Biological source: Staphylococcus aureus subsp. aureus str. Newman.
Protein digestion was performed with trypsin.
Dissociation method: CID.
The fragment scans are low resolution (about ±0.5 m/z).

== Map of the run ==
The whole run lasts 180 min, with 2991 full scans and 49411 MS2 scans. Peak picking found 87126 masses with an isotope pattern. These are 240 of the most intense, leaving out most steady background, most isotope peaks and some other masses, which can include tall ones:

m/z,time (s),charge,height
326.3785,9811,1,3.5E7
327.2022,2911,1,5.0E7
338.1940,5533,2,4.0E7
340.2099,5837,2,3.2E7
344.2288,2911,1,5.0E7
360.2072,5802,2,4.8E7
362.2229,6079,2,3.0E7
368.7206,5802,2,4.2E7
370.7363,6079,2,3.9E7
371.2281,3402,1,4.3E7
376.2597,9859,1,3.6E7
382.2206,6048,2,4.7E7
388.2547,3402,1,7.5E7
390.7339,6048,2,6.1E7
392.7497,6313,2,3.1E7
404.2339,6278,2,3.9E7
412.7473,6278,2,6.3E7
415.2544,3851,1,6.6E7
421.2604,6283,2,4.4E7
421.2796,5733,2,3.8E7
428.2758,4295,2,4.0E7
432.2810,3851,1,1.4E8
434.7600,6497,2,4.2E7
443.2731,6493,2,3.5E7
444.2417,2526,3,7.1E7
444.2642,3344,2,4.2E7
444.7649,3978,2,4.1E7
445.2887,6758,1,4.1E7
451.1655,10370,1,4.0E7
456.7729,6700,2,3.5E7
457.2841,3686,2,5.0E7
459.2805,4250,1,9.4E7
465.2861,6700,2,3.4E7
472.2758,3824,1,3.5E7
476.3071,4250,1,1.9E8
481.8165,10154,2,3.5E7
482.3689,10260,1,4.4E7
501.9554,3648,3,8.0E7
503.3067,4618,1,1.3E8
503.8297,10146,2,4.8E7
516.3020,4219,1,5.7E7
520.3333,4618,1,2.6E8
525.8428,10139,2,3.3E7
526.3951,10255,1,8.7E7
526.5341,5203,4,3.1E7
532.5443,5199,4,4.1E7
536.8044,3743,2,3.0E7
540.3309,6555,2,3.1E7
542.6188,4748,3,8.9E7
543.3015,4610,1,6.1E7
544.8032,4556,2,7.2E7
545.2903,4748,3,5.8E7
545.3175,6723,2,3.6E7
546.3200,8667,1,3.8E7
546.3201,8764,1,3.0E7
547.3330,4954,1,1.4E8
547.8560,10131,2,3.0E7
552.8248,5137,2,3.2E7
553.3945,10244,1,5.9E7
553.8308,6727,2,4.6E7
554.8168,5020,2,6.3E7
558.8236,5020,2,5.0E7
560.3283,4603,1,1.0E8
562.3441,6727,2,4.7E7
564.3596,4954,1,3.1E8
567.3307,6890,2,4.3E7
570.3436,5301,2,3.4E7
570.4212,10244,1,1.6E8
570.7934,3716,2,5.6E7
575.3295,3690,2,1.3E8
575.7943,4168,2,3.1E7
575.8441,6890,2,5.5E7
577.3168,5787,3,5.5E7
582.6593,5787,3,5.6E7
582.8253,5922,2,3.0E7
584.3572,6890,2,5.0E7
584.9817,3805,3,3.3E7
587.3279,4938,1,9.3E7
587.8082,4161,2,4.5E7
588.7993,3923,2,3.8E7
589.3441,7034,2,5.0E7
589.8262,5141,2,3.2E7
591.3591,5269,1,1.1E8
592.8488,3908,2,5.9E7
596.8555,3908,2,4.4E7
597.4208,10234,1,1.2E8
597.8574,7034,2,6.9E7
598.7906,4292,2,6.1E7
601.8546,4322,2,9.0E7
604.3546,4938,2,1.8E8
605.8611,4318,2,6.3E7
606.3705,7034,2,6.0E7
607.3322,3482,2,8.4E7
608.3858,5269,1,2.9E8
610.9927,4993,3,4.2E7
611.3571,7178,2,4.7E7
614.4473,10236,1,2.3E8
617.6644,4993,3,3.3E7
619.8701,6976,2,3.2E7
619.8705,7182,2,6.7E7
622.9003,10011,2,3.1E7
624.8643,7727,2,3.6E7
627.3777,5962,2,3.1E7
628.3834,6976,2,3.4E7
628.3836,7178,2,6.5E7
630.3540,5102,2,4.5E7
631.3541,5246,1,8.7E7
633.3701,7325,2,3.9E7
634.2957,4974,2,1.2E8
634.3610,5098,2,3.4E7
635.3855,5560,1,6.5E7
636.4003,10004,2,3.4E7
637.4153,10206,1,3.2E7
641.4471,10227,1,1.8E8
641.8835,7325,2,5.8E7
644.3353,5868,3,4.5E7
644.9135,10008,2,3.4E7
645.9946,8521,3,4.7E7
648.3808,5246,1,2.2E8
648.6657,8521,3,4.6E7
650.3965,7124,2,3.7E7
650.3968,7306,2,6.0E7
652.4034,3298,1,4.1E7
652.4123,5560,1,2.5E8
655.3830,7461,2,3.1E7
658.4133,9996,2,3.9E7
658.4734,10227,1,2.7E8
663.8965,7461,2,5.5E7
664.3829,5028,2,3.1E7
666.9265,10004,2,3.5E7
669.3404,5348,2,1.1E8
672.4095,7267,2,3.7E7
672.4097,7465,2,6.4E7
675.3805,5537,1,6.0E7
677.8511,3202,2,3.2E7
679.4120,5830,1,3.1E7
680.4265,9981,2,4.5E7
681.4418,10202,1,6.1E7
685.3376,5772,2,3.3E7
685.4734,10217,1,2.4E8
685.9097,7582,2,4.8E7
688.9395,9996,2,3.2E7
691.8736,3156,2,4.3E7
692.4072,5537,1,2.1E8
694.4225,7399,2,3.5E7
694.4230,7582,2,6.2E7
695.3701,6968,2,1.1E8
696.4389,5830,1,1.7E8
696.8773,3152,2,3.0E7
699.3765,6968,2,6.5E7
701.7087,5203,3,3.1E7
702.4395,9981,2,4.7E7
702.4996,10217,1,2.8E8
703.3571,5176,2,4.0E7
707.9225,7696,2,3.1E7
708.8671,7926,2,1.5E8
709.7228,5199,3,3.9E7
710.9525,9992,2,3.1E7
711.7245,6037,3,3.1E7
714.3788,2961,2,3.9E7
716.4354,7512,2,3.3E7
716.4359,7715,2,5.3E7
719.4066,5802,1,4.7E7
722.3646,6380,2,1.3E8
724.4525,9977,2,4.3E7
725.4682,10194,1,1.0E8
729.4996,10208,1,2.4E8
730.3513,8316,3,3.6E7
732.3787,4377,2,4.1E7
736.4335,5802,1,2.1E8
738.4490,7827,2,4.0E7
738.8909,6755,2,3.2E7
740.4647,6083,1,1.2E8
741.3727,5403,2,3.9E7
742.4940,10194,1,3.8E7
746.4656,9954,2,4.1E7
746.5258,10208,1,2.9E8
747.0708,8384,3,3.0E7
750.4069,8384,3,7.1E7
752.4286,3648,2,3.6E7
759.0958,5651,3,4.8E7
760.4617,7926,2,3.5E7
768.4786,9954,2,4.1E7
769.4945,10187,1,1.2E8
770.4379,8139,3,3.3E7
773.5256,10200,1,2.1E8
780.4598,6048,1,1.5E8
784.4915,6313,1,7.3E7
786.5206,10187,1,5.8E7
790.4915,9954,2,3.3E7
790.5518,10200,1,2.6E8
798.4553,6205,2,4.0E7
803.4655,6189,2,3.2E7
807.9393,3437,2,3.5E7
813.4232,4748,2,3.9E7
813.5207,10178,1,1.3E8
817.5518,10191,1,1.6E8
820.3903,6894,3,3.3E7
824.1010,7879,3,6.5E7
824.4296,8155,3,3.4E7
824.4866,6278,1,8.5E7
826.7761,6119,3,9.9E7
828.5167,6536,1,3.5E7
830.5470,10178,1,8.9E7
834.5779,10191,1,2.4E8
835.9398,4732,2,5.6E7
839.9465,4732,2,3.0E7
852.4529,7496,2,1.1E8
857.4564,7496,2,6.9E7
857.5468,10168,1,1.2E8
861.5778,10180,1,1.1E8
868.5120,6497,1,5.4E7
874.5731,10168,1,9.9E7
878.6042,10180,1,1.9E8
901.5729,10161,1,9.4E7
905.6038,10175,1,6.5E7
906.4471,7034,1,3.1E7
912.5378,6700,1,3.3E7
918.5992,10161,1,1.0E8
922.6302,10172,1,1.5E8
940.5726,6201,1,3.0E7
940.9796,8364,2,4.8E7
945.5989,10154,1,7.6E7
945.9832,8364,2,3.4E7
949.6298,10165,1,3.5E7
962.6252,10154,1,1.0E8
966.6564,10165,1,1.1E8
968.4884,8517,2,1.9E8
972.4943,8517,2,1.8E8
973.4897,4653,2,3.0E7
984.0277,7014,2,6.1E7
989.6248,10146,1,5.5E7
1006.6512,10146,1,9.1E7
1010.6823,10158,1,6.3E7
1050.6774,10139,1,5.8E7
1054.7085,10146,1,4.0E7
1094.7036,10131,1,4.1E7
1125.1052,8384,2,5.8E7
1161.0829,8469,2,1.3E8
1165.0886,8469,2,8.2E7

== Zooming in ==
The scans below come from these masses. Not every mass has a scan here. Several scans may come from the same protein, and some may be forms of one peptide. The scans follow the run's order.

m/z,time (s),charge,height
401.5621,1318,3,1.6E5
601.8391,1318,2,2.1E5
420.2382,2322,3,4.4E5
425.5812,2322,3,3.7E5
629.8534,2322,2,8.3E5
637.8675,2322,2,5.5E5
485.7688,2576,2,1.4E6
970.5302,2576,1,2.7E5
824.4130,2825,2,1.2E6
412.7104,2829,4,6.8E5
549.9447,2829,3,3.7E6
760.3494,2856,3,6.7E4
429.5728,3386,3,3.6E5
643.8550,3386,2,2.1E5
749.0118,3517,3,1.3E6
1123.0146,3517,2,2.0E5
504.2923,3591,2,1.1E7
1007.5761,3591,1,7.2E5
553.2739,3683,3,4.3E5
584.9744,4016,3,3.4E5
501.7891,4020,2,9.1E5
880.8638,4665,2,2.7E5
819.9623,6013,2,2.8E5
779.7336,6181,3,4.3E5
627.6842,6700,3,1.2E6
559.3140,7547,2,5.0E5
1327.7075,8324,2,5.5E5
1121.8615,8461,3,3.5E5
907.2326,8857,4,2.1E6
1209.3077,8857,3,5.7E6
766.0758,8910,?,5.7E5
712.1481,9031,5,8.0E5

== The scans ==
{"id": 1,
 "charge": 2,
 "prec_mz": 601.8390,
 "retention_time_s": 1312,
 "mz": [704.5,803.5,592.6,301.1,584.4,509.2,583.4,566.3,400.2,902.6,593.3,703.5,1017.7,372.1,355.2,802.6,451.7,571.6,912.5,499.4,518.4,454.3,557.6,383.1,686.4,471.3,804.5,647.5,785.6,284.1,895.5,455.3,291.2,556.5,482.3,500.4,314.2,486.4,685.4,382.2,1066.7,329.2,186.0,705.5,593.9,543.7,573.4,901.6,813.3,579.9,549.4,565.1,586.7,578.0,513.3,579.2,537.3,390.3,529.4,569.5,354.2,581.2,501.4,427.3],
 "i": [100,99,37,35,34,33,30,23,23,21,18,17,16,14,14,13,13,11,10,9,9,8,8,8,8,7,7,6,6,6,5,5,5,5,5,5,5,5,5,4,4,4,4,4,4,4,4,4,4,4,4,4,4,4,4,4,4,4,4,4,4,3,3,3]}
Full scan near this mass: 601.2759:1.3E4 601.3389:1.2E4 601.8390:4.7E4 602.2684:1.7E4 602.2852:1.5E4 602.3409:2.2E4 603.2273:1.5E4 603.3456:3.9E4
Peaks accounted for: b2 = 186.0 | b3-17 = 284.1 | y2 = 291.2 | b3 = 301.1 | b4-18 = 382.2 | b4-17 = 383.1 | y3 = 390.3 | b4 = 400.2 | y8^2 = 451.7 | a5 = 471.3 | b5-17 = 482.3 | b5 = 499.4 | y9^2 = 509.2 | y4 = 518.4 | y10-18^2 = 557.6 | y10^2 = 566.3 | precursor-18^2 = 592.6 | y5 = 647.5 | b7 = 685.4 | y6-18 = 686.4 | y6 = 704.5 | y6 iso1 = 705.5 | y7-18 = 785.6 | y7 = 803.5 | y7 iso1 = 804.5 | b8 = 813.3 | b9-17 = 895.5 | y8 = 902.6 | b9 = 912.5 | y9 = 1017.7
Candidate peptides:
1) ANDVVGEQVK(+8.01)K(+8.01) (high)
From: Triosephosphate isomerase (tpiA, A6QF83)

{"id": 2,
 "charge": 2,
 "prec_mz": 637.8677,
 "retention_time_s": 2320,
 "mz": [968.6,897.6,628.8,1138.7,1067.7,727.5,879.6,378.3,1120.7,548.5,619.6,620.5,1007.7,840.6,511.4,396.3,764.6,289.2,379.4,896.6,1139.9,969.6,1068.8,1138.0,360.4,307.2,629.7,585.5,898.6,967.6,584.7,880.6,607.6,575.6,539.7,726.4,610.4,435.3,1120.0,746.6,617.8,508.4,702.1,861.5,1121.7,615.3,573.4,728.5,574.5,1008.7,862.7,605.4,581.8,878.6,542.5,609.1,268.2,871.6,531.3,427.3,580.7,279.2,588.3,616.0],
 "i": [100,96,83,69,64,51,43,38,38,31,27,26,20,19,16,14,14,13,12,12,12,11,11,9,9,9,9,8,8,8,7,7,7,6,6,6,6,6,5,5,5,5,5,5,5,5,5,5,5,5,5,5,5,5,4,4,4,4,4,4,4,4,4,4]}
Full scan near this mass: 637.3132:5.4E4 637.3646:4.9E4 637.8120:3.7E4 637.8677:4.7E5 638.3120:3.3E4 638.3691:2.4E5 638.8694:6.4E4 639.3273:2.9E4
Peaks accounted for: y2 = 268.2 | b3-18 = 289.2 | b3 = 307.2 | b4-18 = 360.4 | b4 = 378.3 | y3 = 396.3 | b5 = 435.3 | y4 = 511.4 | b6-17 = 531.3 | b6 = 548.5 | precursor-18^2 = 628.8 | y6 = 727.5 | y6 iso1 = 728.5 | b8-18 = 746.6 | b8 = 764.6 | y7 = 840.6 | b9-18 = 861.5 | b9 = 879.6 | y8 = 897.6 | y8 iso1 = 898.6 | y9 = 968.6 | y9 iso1 = 969.6 | b10 = 1007.7 | b10 iso1 = 1008.7 | y10 = 1067.7 | y10 iso1 = 1068.8 | b11 = 1120.7 | y11 = 1138.7 | y11 iso1 = 1139.9
Candidate peptides:
1) K(+8.01)AVAGLSEDQLK(+8.01) (high)
From: Triosephosphate isomerase (tpiA, A6QF83)

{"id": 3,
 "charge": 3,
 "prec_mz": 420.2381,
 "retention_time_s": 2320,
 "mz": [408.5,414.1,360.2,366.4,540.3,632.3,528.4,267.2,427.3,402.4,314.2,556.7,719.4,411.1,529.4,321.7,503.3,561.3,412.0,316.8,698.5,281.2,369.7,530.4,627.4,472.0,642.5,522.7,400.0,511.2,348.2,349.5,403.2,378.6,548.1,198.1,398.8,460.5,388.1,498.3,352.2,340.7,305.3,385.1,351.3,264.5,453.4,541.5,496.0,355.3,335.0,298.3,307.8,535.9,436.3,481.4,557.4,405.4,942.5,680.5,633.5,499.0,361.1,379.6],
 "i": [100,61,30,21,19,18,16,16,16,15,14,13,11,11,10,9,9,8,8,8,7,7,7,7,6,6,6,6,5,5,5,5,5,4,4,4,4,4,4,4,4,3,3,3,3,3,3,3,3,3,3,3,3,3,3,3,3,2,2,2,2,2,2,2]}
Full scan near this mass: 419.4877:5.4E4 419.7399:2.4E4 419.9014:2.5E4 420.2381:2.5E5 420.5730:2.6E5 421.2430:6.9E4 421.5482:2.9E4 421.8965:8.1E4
Peaks accounted for: b3-18 = 281.2 | b7^2 = 314.2 | y6^2 = 360.2 | precursor-18^3 = 414.1 | b5 = 427.3 | y4 = 503.3 | b6 = 540.3 | b6 iso1 = 541.5 | b11^2 or y11-18^2 = 556.7 | b7 = 627.4 | y5 = 632.3 | y5 iso1 = 633.5 | y6 = 719.4
Candidate peptides:
1) KAVAGLSEDQLK (high)
From: Triosephosphate isomerase (tpiA, A6QF83)

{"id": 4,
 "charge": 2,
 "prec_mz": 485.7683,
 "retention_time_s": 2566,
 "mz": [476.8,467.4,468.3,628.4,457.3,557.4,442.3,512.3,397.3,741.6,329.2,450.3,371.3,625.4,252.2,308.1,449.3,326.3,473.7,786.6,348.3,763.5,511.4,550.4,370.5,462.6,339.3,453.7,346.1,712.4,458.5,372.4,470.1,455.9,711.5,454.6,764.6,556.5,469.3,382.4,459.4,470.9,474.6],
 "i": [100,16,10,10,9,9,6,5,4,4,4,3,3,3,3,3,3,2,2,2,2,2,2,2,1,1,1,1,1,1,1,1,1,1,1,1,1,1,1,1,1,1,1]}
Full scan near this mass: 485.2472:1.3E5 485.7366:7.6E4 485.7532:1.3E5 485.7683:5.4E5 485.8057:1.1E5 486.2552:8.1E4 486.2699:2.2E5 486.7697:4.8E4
Peaks accounted for: b3-17 = 326.3 | y3 = 329.2 | y7^2 = 371.3 | b4-17 = 397.3 | y4 = 442.3 | precursor-18^2 = 476.8 | b5-17 = 512.3 | y5 = 557.4 | b6-17 = 625.4 | y6 = 628.4 | y7 = 741.6
Candidate peptides:
1) QTIADLSSK(+8.01) (high)
From: Triosephosphate isomerase (tpiA, A6QF83)

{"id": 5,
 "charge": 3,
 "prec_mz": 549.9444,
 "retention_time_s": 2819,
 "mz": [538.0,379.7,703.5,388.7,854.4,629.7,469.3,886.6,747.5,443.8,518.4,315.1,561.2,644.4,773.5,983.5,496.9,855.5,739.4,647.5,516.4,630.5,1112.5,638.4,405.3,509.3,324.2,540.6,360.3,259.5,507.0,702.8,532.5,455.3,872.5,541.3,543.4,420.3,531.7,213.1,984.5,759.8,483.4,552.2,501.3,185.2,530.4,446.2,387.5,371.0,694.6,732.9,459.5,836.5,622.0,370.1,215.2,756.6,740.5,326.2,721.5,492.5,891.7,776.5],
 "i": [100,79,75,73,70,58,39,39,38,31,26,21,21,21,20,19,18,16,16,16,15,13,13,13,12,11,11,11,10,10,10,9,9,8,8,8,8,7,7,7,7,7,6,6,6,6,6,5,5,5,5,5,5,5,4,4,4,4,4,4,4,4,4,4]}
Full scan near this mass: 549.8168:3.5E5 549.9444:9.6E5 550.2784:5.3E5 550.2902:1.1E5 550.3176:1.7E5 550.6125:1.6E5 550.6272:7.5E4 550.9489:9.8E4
Peaks accounted for: a2 = 215.2 | y6^3 or y4^2 = 259.5 | y5^2 = 324.2 | y6^2 = 388.7 | y3 = 405.3 | y7^2 = 446.2 | y11^3 = 469.3 | y8^2 = 496.9 | y12^3 = 507.0 | b4-18 = 509.3 | y4 = 518.4 | y9^2 = 561.2 | y10^2 = 629.7 | b5-18 = 638.4 | y5 = 647.5 | y11^2 = 703.5 | b12^2 = 747.5 | y6 = 776.5 | b7-18 = 854.4 | b7-18 iso1 = 855.5 | b7 = 872.5 | y7 = 891.7 | b8-18 = 983.5 | b8-18 iso1 = 984.5 | b9-18 = 1112.5
Candidate peptides:
1) ELFHETDEEINK(+8.01)K(+8.01) (high)
From: Triosephosphate isomerase (tpiA, A6QF83)

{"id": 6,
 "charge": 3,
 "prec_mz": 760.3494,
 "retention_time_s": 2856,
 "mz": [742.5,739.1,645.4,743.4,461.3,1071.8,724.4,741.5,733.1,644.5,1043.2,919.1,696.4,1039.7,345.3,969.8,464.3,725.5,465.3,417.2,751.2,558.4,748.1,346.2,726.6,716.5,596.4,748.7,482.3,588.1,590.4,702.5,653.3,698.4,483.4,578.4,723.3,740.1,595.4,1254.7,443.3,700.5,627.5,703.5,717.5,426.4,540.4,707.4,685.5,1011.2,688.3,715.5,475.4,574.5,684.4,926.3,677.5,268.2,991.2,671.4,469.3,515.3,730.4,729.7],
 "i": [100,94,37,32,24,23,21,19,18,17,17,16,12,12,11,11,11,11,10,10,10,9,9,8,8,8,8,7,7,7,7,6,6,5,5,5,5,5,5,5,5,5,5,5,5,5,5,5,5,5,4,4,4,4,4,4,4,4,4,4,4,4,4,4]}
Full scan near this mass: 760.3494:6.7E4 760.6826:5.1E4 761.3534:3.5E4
Peaks accounted for: b4 = 443.3 | b5 = 540.4 | b6 = 653.3 | y12^2 = 677.5 | y6 = 723.3 | y16^2 = 919.1 | y17^2 = 969.8 | y18^2 = 1043.2 | y19^2 = 1071.8 | y11 = 1254.7
Candidate peptides:
1) HGM(+15.99)TPIIC(+57.02)VGETDEER(+10.01)ESGK(+8.01) (medium)
From: Triosephosphate isomerase (tpiA, A6QF83), if the peptide is right

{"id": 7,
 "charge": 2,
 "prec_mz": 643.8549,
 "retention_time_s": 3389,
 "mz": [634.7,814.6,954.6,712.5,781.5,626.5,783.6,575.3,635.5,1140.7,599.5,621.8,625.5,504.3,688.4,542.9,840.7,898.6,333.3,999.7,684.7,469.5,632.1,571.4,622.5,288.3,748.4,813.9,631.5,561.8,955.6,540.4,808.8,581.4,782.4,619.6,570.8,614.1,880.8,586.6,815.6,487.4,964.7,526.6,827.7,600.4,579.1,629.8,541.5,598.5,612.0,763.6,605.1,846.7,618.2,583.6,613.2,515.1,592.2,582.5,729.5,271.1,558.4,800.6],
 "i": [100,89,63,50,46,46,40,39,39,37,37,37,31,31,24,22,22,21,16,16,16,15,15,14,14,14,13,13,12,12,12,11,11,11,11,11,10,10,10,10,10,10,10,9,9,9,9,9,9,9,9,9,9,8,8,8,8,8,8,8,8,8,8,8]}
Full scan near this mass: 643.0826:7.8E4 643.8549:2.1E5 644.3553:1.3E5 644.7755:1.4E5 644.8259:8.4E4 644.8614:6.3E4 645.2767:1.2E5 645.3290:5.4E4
Peaks accounted for: b2-17 = 271.1 | b2 = 288.3 | y2 = 333.3 | y4 = 504.3 | y5-17 = 558.4 | y5 = 575.3 | b5-18 = 581.4 | b5 = 599.5 | b5 iso1 = 600.4 | precursor-18^2 = 634.7 | y6 = 688.4 | b6 = 712.5 | b7 = 783.6 | b8 = 840.7 | y8 = 898.6 | b9 = 954.6 | b9 iso1 = 955.6 | y9 = 999.7 | b10 = 1140.7
Candidate peptides:
1) MRTPIIAGNWK (high)
From: Triosephosphate isomerase (tpiA, A6QF83)

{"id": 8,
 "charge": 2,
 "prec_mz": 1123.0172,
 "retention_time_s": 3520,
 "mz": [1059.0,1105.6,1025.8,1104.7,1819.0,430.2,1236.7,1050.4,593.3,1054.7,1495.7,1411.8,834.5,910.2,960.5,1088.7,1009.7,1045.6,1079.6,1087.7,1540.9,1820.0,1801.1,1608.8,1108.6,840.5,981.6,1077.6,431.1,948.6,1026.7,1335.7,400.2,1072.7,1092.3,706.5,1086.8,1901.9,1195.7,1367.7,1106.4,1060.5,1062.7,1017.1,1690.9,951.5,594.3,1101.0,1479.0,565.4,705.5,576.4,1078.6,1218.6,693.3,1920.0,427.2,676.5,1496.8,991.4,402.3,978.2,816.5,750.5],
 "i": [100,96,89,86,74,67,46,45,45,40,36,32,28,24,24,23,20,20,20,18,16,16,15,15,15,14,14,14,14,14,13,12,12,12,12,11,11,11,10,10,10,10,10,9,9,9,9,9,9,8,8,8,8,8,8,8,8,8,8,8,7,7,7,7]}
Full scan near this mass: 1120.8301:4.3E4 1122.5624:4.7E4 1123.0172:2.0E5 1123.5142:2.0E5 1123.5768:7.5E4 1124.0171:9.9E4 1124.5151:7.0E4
Peaks accounted for: y4-18 = 402.3 | b4 = 427.2 | y5 = 576.4 | y6 = 705.5 | b13^2 = 706.5 | b7 = 750.5 | y7-18 = 816.5 | y7 = 834.5 | y16^2 = 910.2 | y17-18^2 = 951.5 | b17^2 = 978.2 | a9 = 981.6 | b9-18 = 991.4 | b9 = 1009.7 | y18-18^2 = 1017.1 | y19-18^2 = 1045.6 | y9 or b19^2 = 1050.4 | y19^2 = 1054.7 | b11 = 1195.7 | y11-18 = 1218.6 | y11 = 1236.7 | y12 = 1335.7 | b13 = 1411.8 | y13 = 1495.7 | y13 iso1 = 1496.8 | b14 = 1540.9 | y14 = 1608.8 | y16 = 1819.0 | y16 iso1 = 1820.0 | y17-18 = 1901.9 | y17 = 1920.0
Candidate peptides:
1) HGMTPIIC(+57.02)VGETDEERESGK (high)
From: Triosephosphate isomerase (tpiA, A6QF83)

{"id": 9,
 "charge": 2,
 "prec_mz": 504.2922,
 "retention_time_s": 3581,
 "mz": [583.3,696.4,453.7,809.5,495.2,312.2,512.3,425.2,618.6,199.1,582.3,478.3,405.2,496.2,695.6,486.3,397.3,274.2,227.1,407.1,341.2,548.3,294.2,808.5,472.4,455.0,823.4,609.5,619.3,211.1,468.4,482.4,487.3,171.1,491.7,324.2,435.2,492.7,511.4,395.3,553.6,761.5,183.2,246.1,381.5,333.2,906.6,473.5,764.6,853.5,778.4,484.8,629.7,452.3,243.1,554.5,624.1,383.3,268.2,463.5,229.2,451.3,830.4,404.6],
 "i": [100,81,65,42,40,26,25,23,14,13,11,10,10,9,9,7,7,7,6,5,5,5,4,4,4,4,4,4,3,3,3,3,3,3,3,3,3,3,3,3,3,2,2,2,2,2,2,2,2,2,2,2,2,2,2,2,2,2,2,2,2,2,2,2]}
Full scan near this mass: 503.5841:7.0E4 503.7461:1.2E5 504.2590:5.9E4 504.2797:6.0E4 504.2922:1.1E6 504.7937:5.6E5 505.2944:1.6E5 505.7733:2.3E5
Peaks accounted for: a2 = 171.1 | b2 = 199.1 | b3-18 = 294.2 | b3 = 312.2 | y2-17 = 324.2 | y2 = 341.2 | a4 = 397.3 | y7^2 = 405.2 | b4 = 425.2 | y8^2 = 453.7 | b5-18 = 478.3 | precursor-18^2 = 495.2 | y4 = 512.3 | y5 = 583.3 | y6 = 696.4 | y7 = 809.5 | y8 = 906.6
Candidate peptides:
1) TPIIAGNWK(+8.01) (high)
From: Triosephosphate isomerase (tpiA, A6QF83)

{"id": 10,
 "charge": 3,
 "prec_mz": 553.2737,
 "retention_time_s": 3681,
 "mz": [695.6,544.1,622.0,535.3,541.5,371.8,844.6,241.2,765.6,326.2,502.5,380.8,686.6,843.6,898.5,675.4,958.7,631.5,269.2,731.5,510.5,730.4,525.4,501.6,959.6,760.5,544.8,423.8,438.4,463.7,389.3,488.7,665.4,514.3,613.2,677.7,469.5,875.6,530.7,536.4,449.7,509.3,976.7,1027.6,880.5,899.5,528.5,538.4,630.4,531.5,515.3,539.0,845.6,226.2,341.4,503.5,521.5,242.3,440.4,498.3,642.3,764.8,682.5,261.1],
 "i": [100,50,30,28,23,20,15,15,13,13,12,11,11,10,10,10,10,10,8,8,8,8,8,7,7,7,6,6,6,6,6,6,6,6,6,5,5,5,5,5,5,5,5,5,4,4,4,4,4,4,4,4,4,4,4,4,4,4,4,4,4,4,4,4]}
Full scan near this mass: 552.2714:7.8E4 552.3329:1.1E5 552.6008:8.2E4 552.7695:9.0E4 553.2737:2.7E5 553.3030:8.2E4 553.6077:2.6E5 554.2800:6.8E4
Peaks accounted for: a2 = 241.2 | b2 = 269.2 | y8^3 = 326.2 | y6-18^2 = 371.8 | y6^2 = 380.8 | y3 = 389.3 | y7^2 = 438.4 | y4 = 502.5 | y4 iso1 = 503.5 | b8^2 = 514.3 | b4-18 = 535.3 | b4-18 iso1 = 536.4 | y10^2 = 622.0 | y5 = 631.5 | b5 = 682.5 | y11-18^2 = 686.6 | y11^2 = 695.6 | y6 = 760.5 | y7 = 875.6 | b7 = 898.5 | b7 iso1 = 899.5 | y8-18 = 958.7 | y8-18 iso1 = 959.6 | y8 = 976.7 | b8 = 1027.6
Candidate peptides:
1) (+26.02)-ELFHETDEEINKK (medium)
From: Triosephosphate isomerase (tpiA, A6QF83), if the peptide is right

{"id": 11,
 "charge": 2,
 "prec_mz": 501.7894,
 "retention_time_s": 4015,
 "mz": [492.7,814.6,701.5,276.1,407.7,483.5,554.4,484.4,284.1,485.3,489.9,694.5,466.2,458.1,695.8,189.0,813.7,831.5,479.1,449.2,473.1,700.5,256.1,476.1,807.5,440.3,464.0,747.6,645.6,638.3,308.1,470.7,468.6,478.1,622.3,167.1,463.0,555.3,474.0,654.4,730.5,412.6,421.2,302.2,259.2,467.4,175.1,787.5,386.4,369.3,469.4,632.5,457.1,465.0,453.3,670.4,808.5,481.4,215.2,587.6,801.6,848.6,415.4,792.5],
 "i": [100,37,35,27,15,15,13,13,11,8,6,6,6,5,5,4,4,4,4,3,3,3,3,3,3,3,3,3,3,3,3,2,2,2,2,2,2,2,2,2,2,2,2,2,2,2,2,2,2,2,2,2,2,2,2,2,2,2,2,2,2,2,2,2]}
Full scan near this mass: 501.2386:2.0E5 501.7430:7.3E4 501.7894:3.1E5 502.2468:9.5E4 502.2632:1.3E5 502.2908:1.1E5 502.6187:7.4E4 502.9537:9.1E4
Peaks accounted for: b2 = 189.0 | y2 = 256.1 | b3-18 = 284.1 | b3 = 302.2 | y7^2 = 407.7 | y4 = 440.3 | b4 = 449.2 | precursor-18^2 = 492.7 | y5 = 554.4 | y5 iso1 = 555.3 | y6 = 701.5 | b7-17 = 730.5 | b7 = 747.6 | y7 = 814.6 | b8-17 = 831.5
Candidate peptides:
1) STLFNAITK(+8.01) (high)
From: Ribosome-binding ATPase YchF (ychF, A0A0H3K6X1)

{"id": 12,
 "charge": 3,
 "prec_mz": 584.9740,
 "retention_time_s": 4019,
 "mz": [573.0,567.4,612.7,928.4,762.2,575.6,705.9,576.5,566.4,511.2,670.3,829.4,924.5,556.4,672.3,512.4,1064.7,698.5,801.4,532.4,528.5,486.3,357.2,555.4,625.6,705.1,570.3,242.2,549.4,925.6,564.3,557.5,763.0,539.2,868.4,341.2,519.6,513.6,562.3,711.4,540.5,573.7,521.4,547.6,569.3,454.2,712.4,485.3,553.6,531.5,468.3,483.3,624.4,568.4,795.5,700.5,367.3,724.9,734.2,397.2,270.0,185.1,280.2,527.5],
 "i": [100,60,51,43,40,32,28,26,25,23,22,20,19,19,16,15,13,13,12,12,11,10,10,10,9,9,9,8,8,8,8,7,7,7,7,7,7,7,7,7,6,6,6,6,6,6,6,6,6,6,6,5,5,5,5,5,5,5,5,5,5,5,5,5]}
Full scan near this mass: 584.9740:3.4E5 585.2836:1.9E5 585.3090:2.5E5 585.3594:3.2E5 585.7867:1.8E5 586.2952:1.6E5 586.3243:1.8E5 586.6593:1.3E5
Peaks accounted for: y1 = 185.1 | y3 = 357.2 | b4-17 = 397.2 | y4 = 486.3 | b5-18 = 511.2 | b10-18^2 = 532.4 | y10^2 = 556.4 | y11^2 = 612.7 | b6-18 = 624.4 | y12^2 = 670.3 | y6 = 672.3 | y13^2 = 705.9 | b7-18 = 711.4 | y14^2 = 762.2 | y7 = 801.4
Candidate peptides:
1) QTIADLSSK(+8.01)EVSEATR(+10.01) (high)
From: Triosephosphate isomerase (tpiA, A6QF83)

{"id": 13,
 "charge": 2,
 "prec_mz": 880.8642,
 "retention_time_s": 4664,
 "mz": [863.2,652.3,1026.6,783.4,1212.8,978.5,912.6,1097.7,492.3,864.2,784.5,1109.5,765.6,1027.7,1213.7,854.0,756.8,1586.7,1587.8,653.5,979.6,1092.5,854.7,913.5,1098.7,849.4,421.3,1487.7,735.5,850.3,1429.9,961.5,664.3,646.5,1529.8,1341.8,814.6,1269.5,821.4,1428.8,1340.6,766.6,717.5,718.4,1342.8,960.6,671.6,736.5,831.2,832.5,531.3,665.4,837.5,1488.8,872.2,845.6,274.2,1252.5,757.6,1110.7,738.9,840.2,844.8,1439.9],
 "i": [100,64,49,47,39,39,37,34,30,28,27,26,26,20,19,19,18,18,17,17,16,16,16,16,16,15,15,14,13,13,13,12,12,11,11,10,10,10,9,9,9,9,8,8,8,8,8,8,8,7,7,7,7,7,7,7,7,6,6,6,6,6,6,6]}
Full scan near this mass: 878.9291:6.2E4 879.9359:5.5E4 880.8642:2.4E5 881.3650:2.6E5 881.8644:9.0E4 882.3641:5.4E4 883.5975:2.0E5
Peaks accounted for: y2 = 274.2 | y3 = 421.3 | y4 = 492.3 | b5-18 = 531.3 | b6-18 = 646.5 | y5 = 652.3 | y5 iso1 = 653.5 | b6 = 664.3 | b6 iso1 = 665.4 | y11^2 = 671.6 | b7-18 = 717.5 | b7 = 735.5 | b7 iso1 = 736.5 | y13^2 or y6-18 = 765.6 | y6 = 783.4 | y6 iso1 = 784.5 | a8 = 821.4 | b8-18 = 831.2 | b8 = 849.4 | precursor-18^2 = 872.2 | y7 = 912.6 | y7 iso1 = 913.5 | b9-17 = 961.5 | b9 = 978.5 | b9 iso1 = 979.6 | y8 = 1026.6 | y8 iso1 = 1027.7 | b10-17 = 1092.5 | y9 = 1097.7 | y9 iso1 = 1098.7 | b10 = 1109.5 | b10 iso1 = 1110.7 | y10 = 1212.8 | y10 iso1 = 1213.7 | b11-17 = 1252.5 | b11 = 1269.5 | b12 = 1340.6 | y11 = 1341.8 | y11 iso1 = 1342.8 | y12 = 1428.8 | b13 = 1487.7 | b13 iso1 = 1488.8 | y13 = 1529.8 | b14 = 1586.7 | b14 iso1 = 1587.8
Candidate peptides:
1) (+57.02)-SSTSEDANEMC(+57.02)AFVR (low)
From: Triosephosphate isomerase (tpiA, A6QF83), if the peptide is right

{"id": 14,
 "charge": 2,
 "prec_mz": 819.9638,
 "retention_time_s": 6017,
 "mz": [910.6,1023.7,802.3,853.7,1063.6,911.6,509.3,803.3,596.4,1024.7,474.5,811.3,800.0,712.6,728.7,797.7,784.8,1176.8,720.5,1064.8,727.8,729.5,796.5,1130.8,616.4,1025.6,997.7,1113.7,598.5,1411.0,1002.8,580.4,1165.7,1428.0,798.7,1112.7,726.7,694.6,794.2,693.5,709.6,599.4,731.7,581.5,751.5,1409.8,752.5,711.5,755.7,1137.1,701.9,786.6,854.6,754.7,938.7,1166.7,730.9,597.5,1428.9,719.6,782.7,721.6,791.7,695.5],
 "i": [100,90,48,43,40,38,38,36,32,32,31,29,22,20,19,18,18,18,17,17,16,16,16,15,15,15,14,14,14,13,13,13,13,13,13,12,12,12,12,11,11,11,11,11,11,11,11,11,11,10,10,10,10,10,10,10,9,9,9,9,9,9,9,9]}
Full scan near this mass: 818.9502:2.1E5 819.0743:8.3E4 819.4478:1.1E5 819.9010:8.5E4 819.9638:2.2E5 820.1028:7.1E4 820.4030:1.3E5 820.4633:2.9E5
Peaks accounted for: y5 = 509.3 | y6 = 596.4 | y6 iso1 = 597.5 | b6-18 = 598.5 | b6 = 616.4 | y7 = 709.6 | b7-18 = 711.5 | b7 = 729.5 | b8 = 786.6 | y8 = 796.5 | precursor-18^2 = 811.3 | y9 = 853.7 | y9 iso1 = 854.6 | y10 = 910.6 | y10 iso1 = 911.6 | y11 = 1023.7 | y11 iso1 = 1024.7 | b12-18 = 1112.7 | b12-17 = 1113.7 | b12 = 1130.8 | b15-18 = 1409.8 | b15 = 1428.0 | b15 iso1 = 1428.9
Candidate peptides:
1) STLSNIIGGSLSPTVGK(+8.01) (high)
From: Teichoic acids export ATP-binding protein TagH (tagH, Q9LC44)

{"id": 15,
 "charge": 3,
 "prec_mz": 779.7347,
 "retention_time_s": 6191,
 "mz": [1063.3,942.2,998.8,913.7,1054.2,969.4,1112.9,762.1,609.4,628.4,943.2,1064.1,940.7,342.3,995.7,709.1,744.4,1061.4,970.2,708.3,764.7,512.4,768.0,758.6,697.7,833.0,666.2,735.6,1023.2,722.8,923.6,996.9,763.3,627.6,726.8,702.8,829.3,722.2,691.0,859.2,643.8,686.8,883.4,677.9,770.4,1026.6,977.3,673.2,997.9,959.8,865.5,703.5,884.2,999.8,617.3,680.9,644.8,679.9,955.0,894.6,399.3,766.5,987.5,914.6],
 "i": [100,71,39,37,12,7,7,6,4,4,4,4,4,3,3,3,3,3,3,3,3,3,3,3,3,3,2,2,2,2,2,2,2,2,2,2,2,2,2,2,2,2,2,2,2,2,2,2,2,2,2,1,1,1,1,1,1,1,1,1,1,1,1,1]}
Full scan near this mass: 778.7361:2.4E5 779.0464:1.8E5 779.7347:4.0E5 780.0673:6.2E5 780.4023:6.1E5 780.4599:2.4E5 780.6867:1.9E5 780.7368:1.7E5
Peaks accounted for: b3 = 342.3 | b5 = 512.4 | b6 = 609.4 | y15^2 = 913.7 | y16^2 = 942.2 | y8 = 995.7 | y8 iso1 = 996.9 | y17^2 = 998.8 | y18-18^2 = 1054.2 | y18^2 = 1063.3 | y19^2 = 1112.9
Candidate peptides:
1) IVEIGPAEEIYQNPLHDYTK(+8.01) (high)
From: Oligopeptide ABC transporter, ATP-binding protein (oppF, A0A0H3KBU5)

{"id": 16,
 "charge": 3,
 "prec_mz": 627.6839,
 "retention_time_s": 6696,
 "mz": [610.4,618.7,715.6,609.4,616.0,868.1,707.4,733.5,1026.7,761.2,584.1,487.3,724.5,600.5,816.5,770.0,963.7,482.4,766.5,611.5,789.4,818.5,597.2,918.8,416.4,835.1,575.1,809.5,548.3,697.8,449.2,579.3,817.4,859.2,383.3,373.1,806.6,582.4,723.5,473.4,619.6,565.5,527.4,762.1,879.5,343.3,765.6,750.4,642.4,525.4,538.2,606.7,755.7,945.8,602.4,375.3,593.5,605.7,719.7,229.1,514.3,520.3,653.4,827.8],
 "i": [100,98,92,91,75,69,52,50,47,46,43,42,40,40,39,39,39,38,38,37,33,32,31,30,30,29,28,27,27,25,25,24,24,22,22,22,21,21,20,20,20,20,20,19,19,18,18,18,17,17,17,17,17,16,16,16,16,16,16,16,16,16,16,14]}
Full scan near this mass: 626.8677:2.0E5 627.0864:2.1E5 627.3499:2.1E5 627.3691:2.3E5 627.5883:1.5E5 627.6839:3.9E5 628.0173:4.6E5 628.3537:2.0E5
Peaks accounted for: y2-17 = 229.1 | b3 = 343.3 | y4 = 416.4 | y9^2 = 482.4 | y5 = 487.3 | b10-18^2 = 575.1 | y6-18 = 582.4 | b10^2 = 584.1 | y6 = 600.5 | b6 = 642.4 | b12^2 = 697.8 | y7 = 715.6 | b13^2 = 733.5 | y14^2 = 770.0 | b7 = 789.4 | b15-18^2 = 809.5 | y8 = 816.5 | y8 iso1 = 817.4 | b15^2 = 818.5 | b16-18^2 = 859.2 | b16^2 = 868.1 | y9 = 963.7
Candidate peptides:
1) KTLPTTFEFTDIAGIVK (fairly high)
2) KTIPTTFEFTDIAGIVK (very low)
I/L variants: identical fragment masses.
From: Ribosome-binding ATPase YchF (ychF, A0A0H3K6X1)

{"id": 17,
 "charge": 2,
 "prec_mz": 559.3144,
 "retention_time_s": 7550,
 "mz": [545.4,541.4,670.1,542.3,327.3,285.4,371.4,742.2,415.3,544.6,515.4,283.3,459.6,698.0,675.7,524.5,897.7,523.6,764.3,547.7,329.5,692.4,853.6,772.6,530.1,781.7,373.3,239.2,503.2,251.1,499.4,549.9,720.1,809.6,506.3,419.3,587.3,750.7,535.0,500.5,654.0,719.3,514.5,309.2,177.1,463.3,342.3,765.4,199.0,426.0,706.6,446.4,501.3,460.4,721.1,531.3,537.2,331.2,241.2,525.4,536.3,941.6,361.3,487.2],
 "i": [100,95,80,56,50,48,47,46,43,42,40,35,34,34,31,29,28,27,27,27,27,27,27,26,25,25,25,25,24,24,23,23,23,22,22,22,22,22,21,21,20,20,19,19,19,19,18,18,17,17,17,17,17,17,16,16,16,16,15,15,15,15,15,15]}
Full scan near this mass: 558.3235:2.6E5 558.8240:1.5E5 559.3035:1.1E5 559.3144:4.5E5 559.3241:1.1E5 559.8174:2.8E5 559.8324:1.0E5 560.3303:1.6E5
Peaks accounted for: none
Candidate peptides: unknown

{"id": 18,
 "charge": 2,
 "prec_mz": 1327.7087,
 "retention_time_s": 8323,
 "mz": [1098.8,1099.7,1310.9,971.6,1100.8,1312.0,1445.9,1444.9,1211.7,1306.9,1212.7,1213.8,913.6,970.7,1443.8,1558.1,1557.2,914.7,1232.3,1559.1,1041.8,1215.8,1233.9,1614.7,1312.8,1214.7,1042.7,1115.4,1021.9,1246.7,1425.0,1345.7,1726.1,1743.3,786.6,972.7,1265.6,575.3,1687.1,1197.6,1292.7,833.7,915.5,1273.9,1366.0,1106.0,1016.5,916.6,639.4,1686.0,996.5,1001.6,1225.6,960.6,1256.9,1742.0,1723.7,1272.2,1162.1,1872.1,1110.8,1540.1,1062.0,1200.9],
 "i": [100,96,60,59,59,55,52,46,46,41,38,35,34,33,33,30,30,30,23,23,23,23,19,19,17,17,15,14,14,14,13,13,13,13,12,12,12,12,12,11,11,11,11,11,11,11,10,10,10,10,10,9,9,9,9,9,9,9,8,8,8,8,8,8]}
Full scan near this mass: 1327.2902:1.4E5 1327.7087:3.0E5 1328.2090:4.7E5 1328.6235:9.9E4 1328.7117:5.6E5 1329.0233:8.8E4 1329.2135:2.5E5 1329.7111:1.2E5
Peaks accounted for: none
Candidate peptides: not identified

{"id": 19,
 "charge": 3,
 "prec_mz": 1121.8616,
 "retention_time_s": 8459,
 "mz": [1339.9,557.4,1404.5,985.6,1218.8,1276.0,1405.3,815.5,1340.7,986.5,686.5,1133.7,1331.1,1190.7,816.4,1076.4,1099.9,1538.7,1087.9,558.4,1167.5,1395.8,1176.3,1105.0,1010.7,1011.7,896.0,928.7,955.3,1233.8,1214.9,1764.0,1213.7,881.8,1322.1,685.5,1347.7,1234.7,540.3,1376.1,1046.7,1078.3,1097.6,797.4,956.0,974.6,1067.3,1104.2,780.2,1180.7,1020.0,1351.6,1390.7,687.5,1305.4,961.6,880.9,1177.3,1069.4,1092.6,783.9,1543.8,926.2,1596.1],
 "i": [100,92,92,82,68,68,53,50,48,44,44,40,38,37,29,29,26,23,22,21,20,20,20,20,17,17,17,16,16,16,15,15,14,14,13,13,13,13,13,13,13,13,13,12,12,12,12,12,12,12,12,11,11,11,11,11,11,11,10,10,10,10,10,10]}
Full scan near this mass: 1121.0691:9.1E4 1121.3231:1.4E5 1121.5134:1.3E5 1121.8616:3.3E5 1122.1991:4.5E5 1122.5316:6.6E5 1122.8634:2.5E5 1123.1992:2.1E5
Peaks accounted for: y5-17 = 540.3 | y5 = 557.4 | y5 iso1 = 558.4 | b6 = 685.5 | y6 = 686.5 | y6 iso1 = 687.5 | y7-18 = 797.4 | y7 = 815.5 | y7 iso1 = 816.4 | b15^2 = 881.8 | y8 = 928.7 | b16^2 or y25^3 = 955.3 | y9 = 985.6 | y9 iso1 = 986.5 | b18^2 = 1076.4 | b19^2 = 1133.7 | y11 = 1213.7 | b21^2 = 1218.8 | b23^2 = 1339.9 | y24^2 = 1376.1 | b24^2 = 1404.5
Candidate peptides:
1) IEEEIATLDDEDKEMFLEDLGIEEPGLDR (fairly high)
From: Ribosome-binding ATPase YchF (ychF, A0A0H3K6X1)

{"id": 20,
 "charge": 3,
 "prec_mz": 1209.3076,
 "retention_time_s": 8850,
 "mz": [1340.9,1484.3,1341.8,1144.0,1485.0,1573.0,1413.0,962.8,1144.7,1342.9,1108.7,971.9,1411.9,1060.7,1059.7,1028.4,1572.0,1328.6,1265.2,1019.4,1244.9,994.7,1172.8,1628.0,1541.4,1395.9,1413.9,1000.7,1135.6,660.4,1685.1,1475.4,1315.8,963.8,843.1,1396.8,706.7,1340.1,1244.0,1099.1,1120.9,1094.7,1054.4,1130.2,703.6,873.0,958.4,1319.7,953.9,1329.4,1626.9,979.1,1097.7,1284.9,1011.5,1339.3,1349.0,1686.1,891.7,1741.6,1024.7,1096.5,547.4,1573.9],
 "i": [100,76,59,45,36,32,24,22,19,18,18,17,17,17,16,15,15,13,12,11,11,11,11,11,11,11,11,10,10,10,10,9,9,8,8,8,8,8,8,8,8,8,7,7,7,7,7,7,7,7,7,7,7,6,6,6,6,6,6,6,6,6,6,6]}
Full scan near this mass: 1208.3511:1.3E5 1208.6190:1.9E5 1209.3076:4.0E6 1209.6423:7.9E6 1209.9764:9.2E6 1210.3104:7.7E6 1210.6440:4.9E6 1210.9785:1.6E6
Peaks accounted for: b5 = 547.4 | b6 = 660.4 | y7 = 703.6 | y14^2 = 706.7 | y16^2 = 843.1 | b18^2 = 971.9 | y19^2 = 1000.7 | b19-18^2 = 1019.4 | b19^2 = 1028.4 | y10 = 1059.7 | b20-18^2 = 1099.1 | b21^2 = 1144.0 | y11 = 1172.8 | y12 = 1244.0 | y25^2 = 1328.6 | b25-18^2 = 1339.3 | y13 = 1340.9 | y13 iso1 = 1341.8 | b26-18^2 = 1395.9 | y14 = 1411.9 | y15 = 1572.0 | b15 = 1626.9 | y16 = 1685.1 | y16 iso1 = 1686.1
Candidate peptides:
1) DFVNALPTLPDSKEVESVIC(+57.02)APAIQLDALTTAVK (fairly high)
From: Triosephosphate isomerase (tpiA, A6QF83)

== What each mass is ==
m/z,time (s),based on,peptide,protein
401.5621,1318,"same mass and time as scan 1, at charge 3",ANDVVGEQVK(+8.01)K(+8.01),tpiA
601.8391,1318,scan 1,ANDVVGEQVK(+8.01)K(+8.01),tpiA
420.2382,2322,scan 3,KAVAGLSEDQLK,tpiA
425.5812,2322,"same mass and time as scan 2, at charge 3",K(+8.01)AVAGLSEDQLK(+8.01),tpiA
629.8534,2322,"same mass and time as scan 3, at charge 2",KAVAGLSEDQLK,tpiA
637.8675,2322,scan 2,K(+8.01)AVAGLSEDQLK(+8.01),tpiA
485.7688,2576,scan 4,QTIADLSSK(+8.01),tpiA
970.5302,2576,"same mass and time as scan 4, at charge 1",QTIADLSSK(+8.01),tpiA
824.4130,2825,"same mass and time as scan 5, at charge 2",ELFHETDEEINK(+8.01)K(+8.01),tpiA
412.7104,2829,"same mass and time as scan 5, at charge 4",ELFHETDEEINK(+8.01)K(+8.01),tpiA
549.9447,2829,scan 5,ELFHETDEEINK(+8.01)K(+8.01),tpiA
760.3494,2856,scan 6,HGM(+15.99)TPIIC(+57.02)VGETDEER(+10.01)ESGK(+8.01) (uncertain),"tpiA, if the peptide is right"
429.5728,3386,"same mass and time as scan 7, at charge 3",MRTPIIAGNWK,tpiA
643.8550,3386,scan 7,MRTPIIAGNWK,tpiA
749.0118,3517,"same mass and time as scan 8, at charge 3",HGMTPIIC(+57.02)VGETDEERESGK,tpiA
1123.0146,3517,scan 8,HGMTPIIC(+57.02)VGETDEERESGK,tpiA
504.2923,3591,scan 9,TPIIAGNWK(+8.01),tpiA
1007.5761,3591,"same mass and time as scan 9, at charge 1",TPIIAGNWK(+8.01),tpiA
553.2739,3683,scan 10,(+26.02)-ELFHETDEEINKK (uncertain),"tpiA, if the peptide is right"
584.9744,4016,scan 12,QTIADLSSK(+8.01)EVSEATR(+10.01),tpiA
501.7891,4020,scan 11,STLFNAITK(+8.01),ychF
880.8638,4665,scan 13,(+57.02)-SSTSEDANEMC(+57.02)AFVR (uncertain),"tpiA, if the peptide is right"
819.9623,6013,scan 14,STLSNIIGGSLSPTVGK(+8.01),tagH
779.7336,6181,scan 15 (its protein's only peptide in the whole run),IVEIGPAEEIYQNPLHDYTK(+8.01),oppF (rests on one peptide)
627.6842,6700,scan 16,KTLPTTFEFTDIAGIVK,ychF
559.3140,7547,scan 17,unknown,-
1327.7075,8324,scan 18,unknown,-
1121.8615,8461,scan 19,IEEEIATLDDEDKEMFLEDLGIEEPGLDR,ychF
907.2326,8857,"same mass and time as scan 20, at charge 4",DFVNALPTLPDSKEVESVIC(+57.02)APAIQLDALTTAVK,tpiA
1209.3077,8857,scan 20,DFVNALPTLPDSKEVESVIC(+57.02)APAIQLDALTTAVK,tpiA
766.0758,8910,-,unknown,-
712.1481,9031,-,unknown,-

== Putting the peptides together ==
- Scans 1, 2, 3, 4, 5, 7, 8, 9, 12 and 20: 9 peptides of Triosephosphate isomerase (tpiA, A6QF83). These scans cover residues 1-11, 21-54, 102-114, 121-162 and 194-209 of its 253 residues. Scans 6, 10 and 13 may belong here too.
- Scans 11, 16 and 19: 3 peptides of Ribosome-binding ATPase YchF (ychF, A0A0H3K6X1). These scans cover residues 16-24, 62-78 and 242-270 of its 365 residues.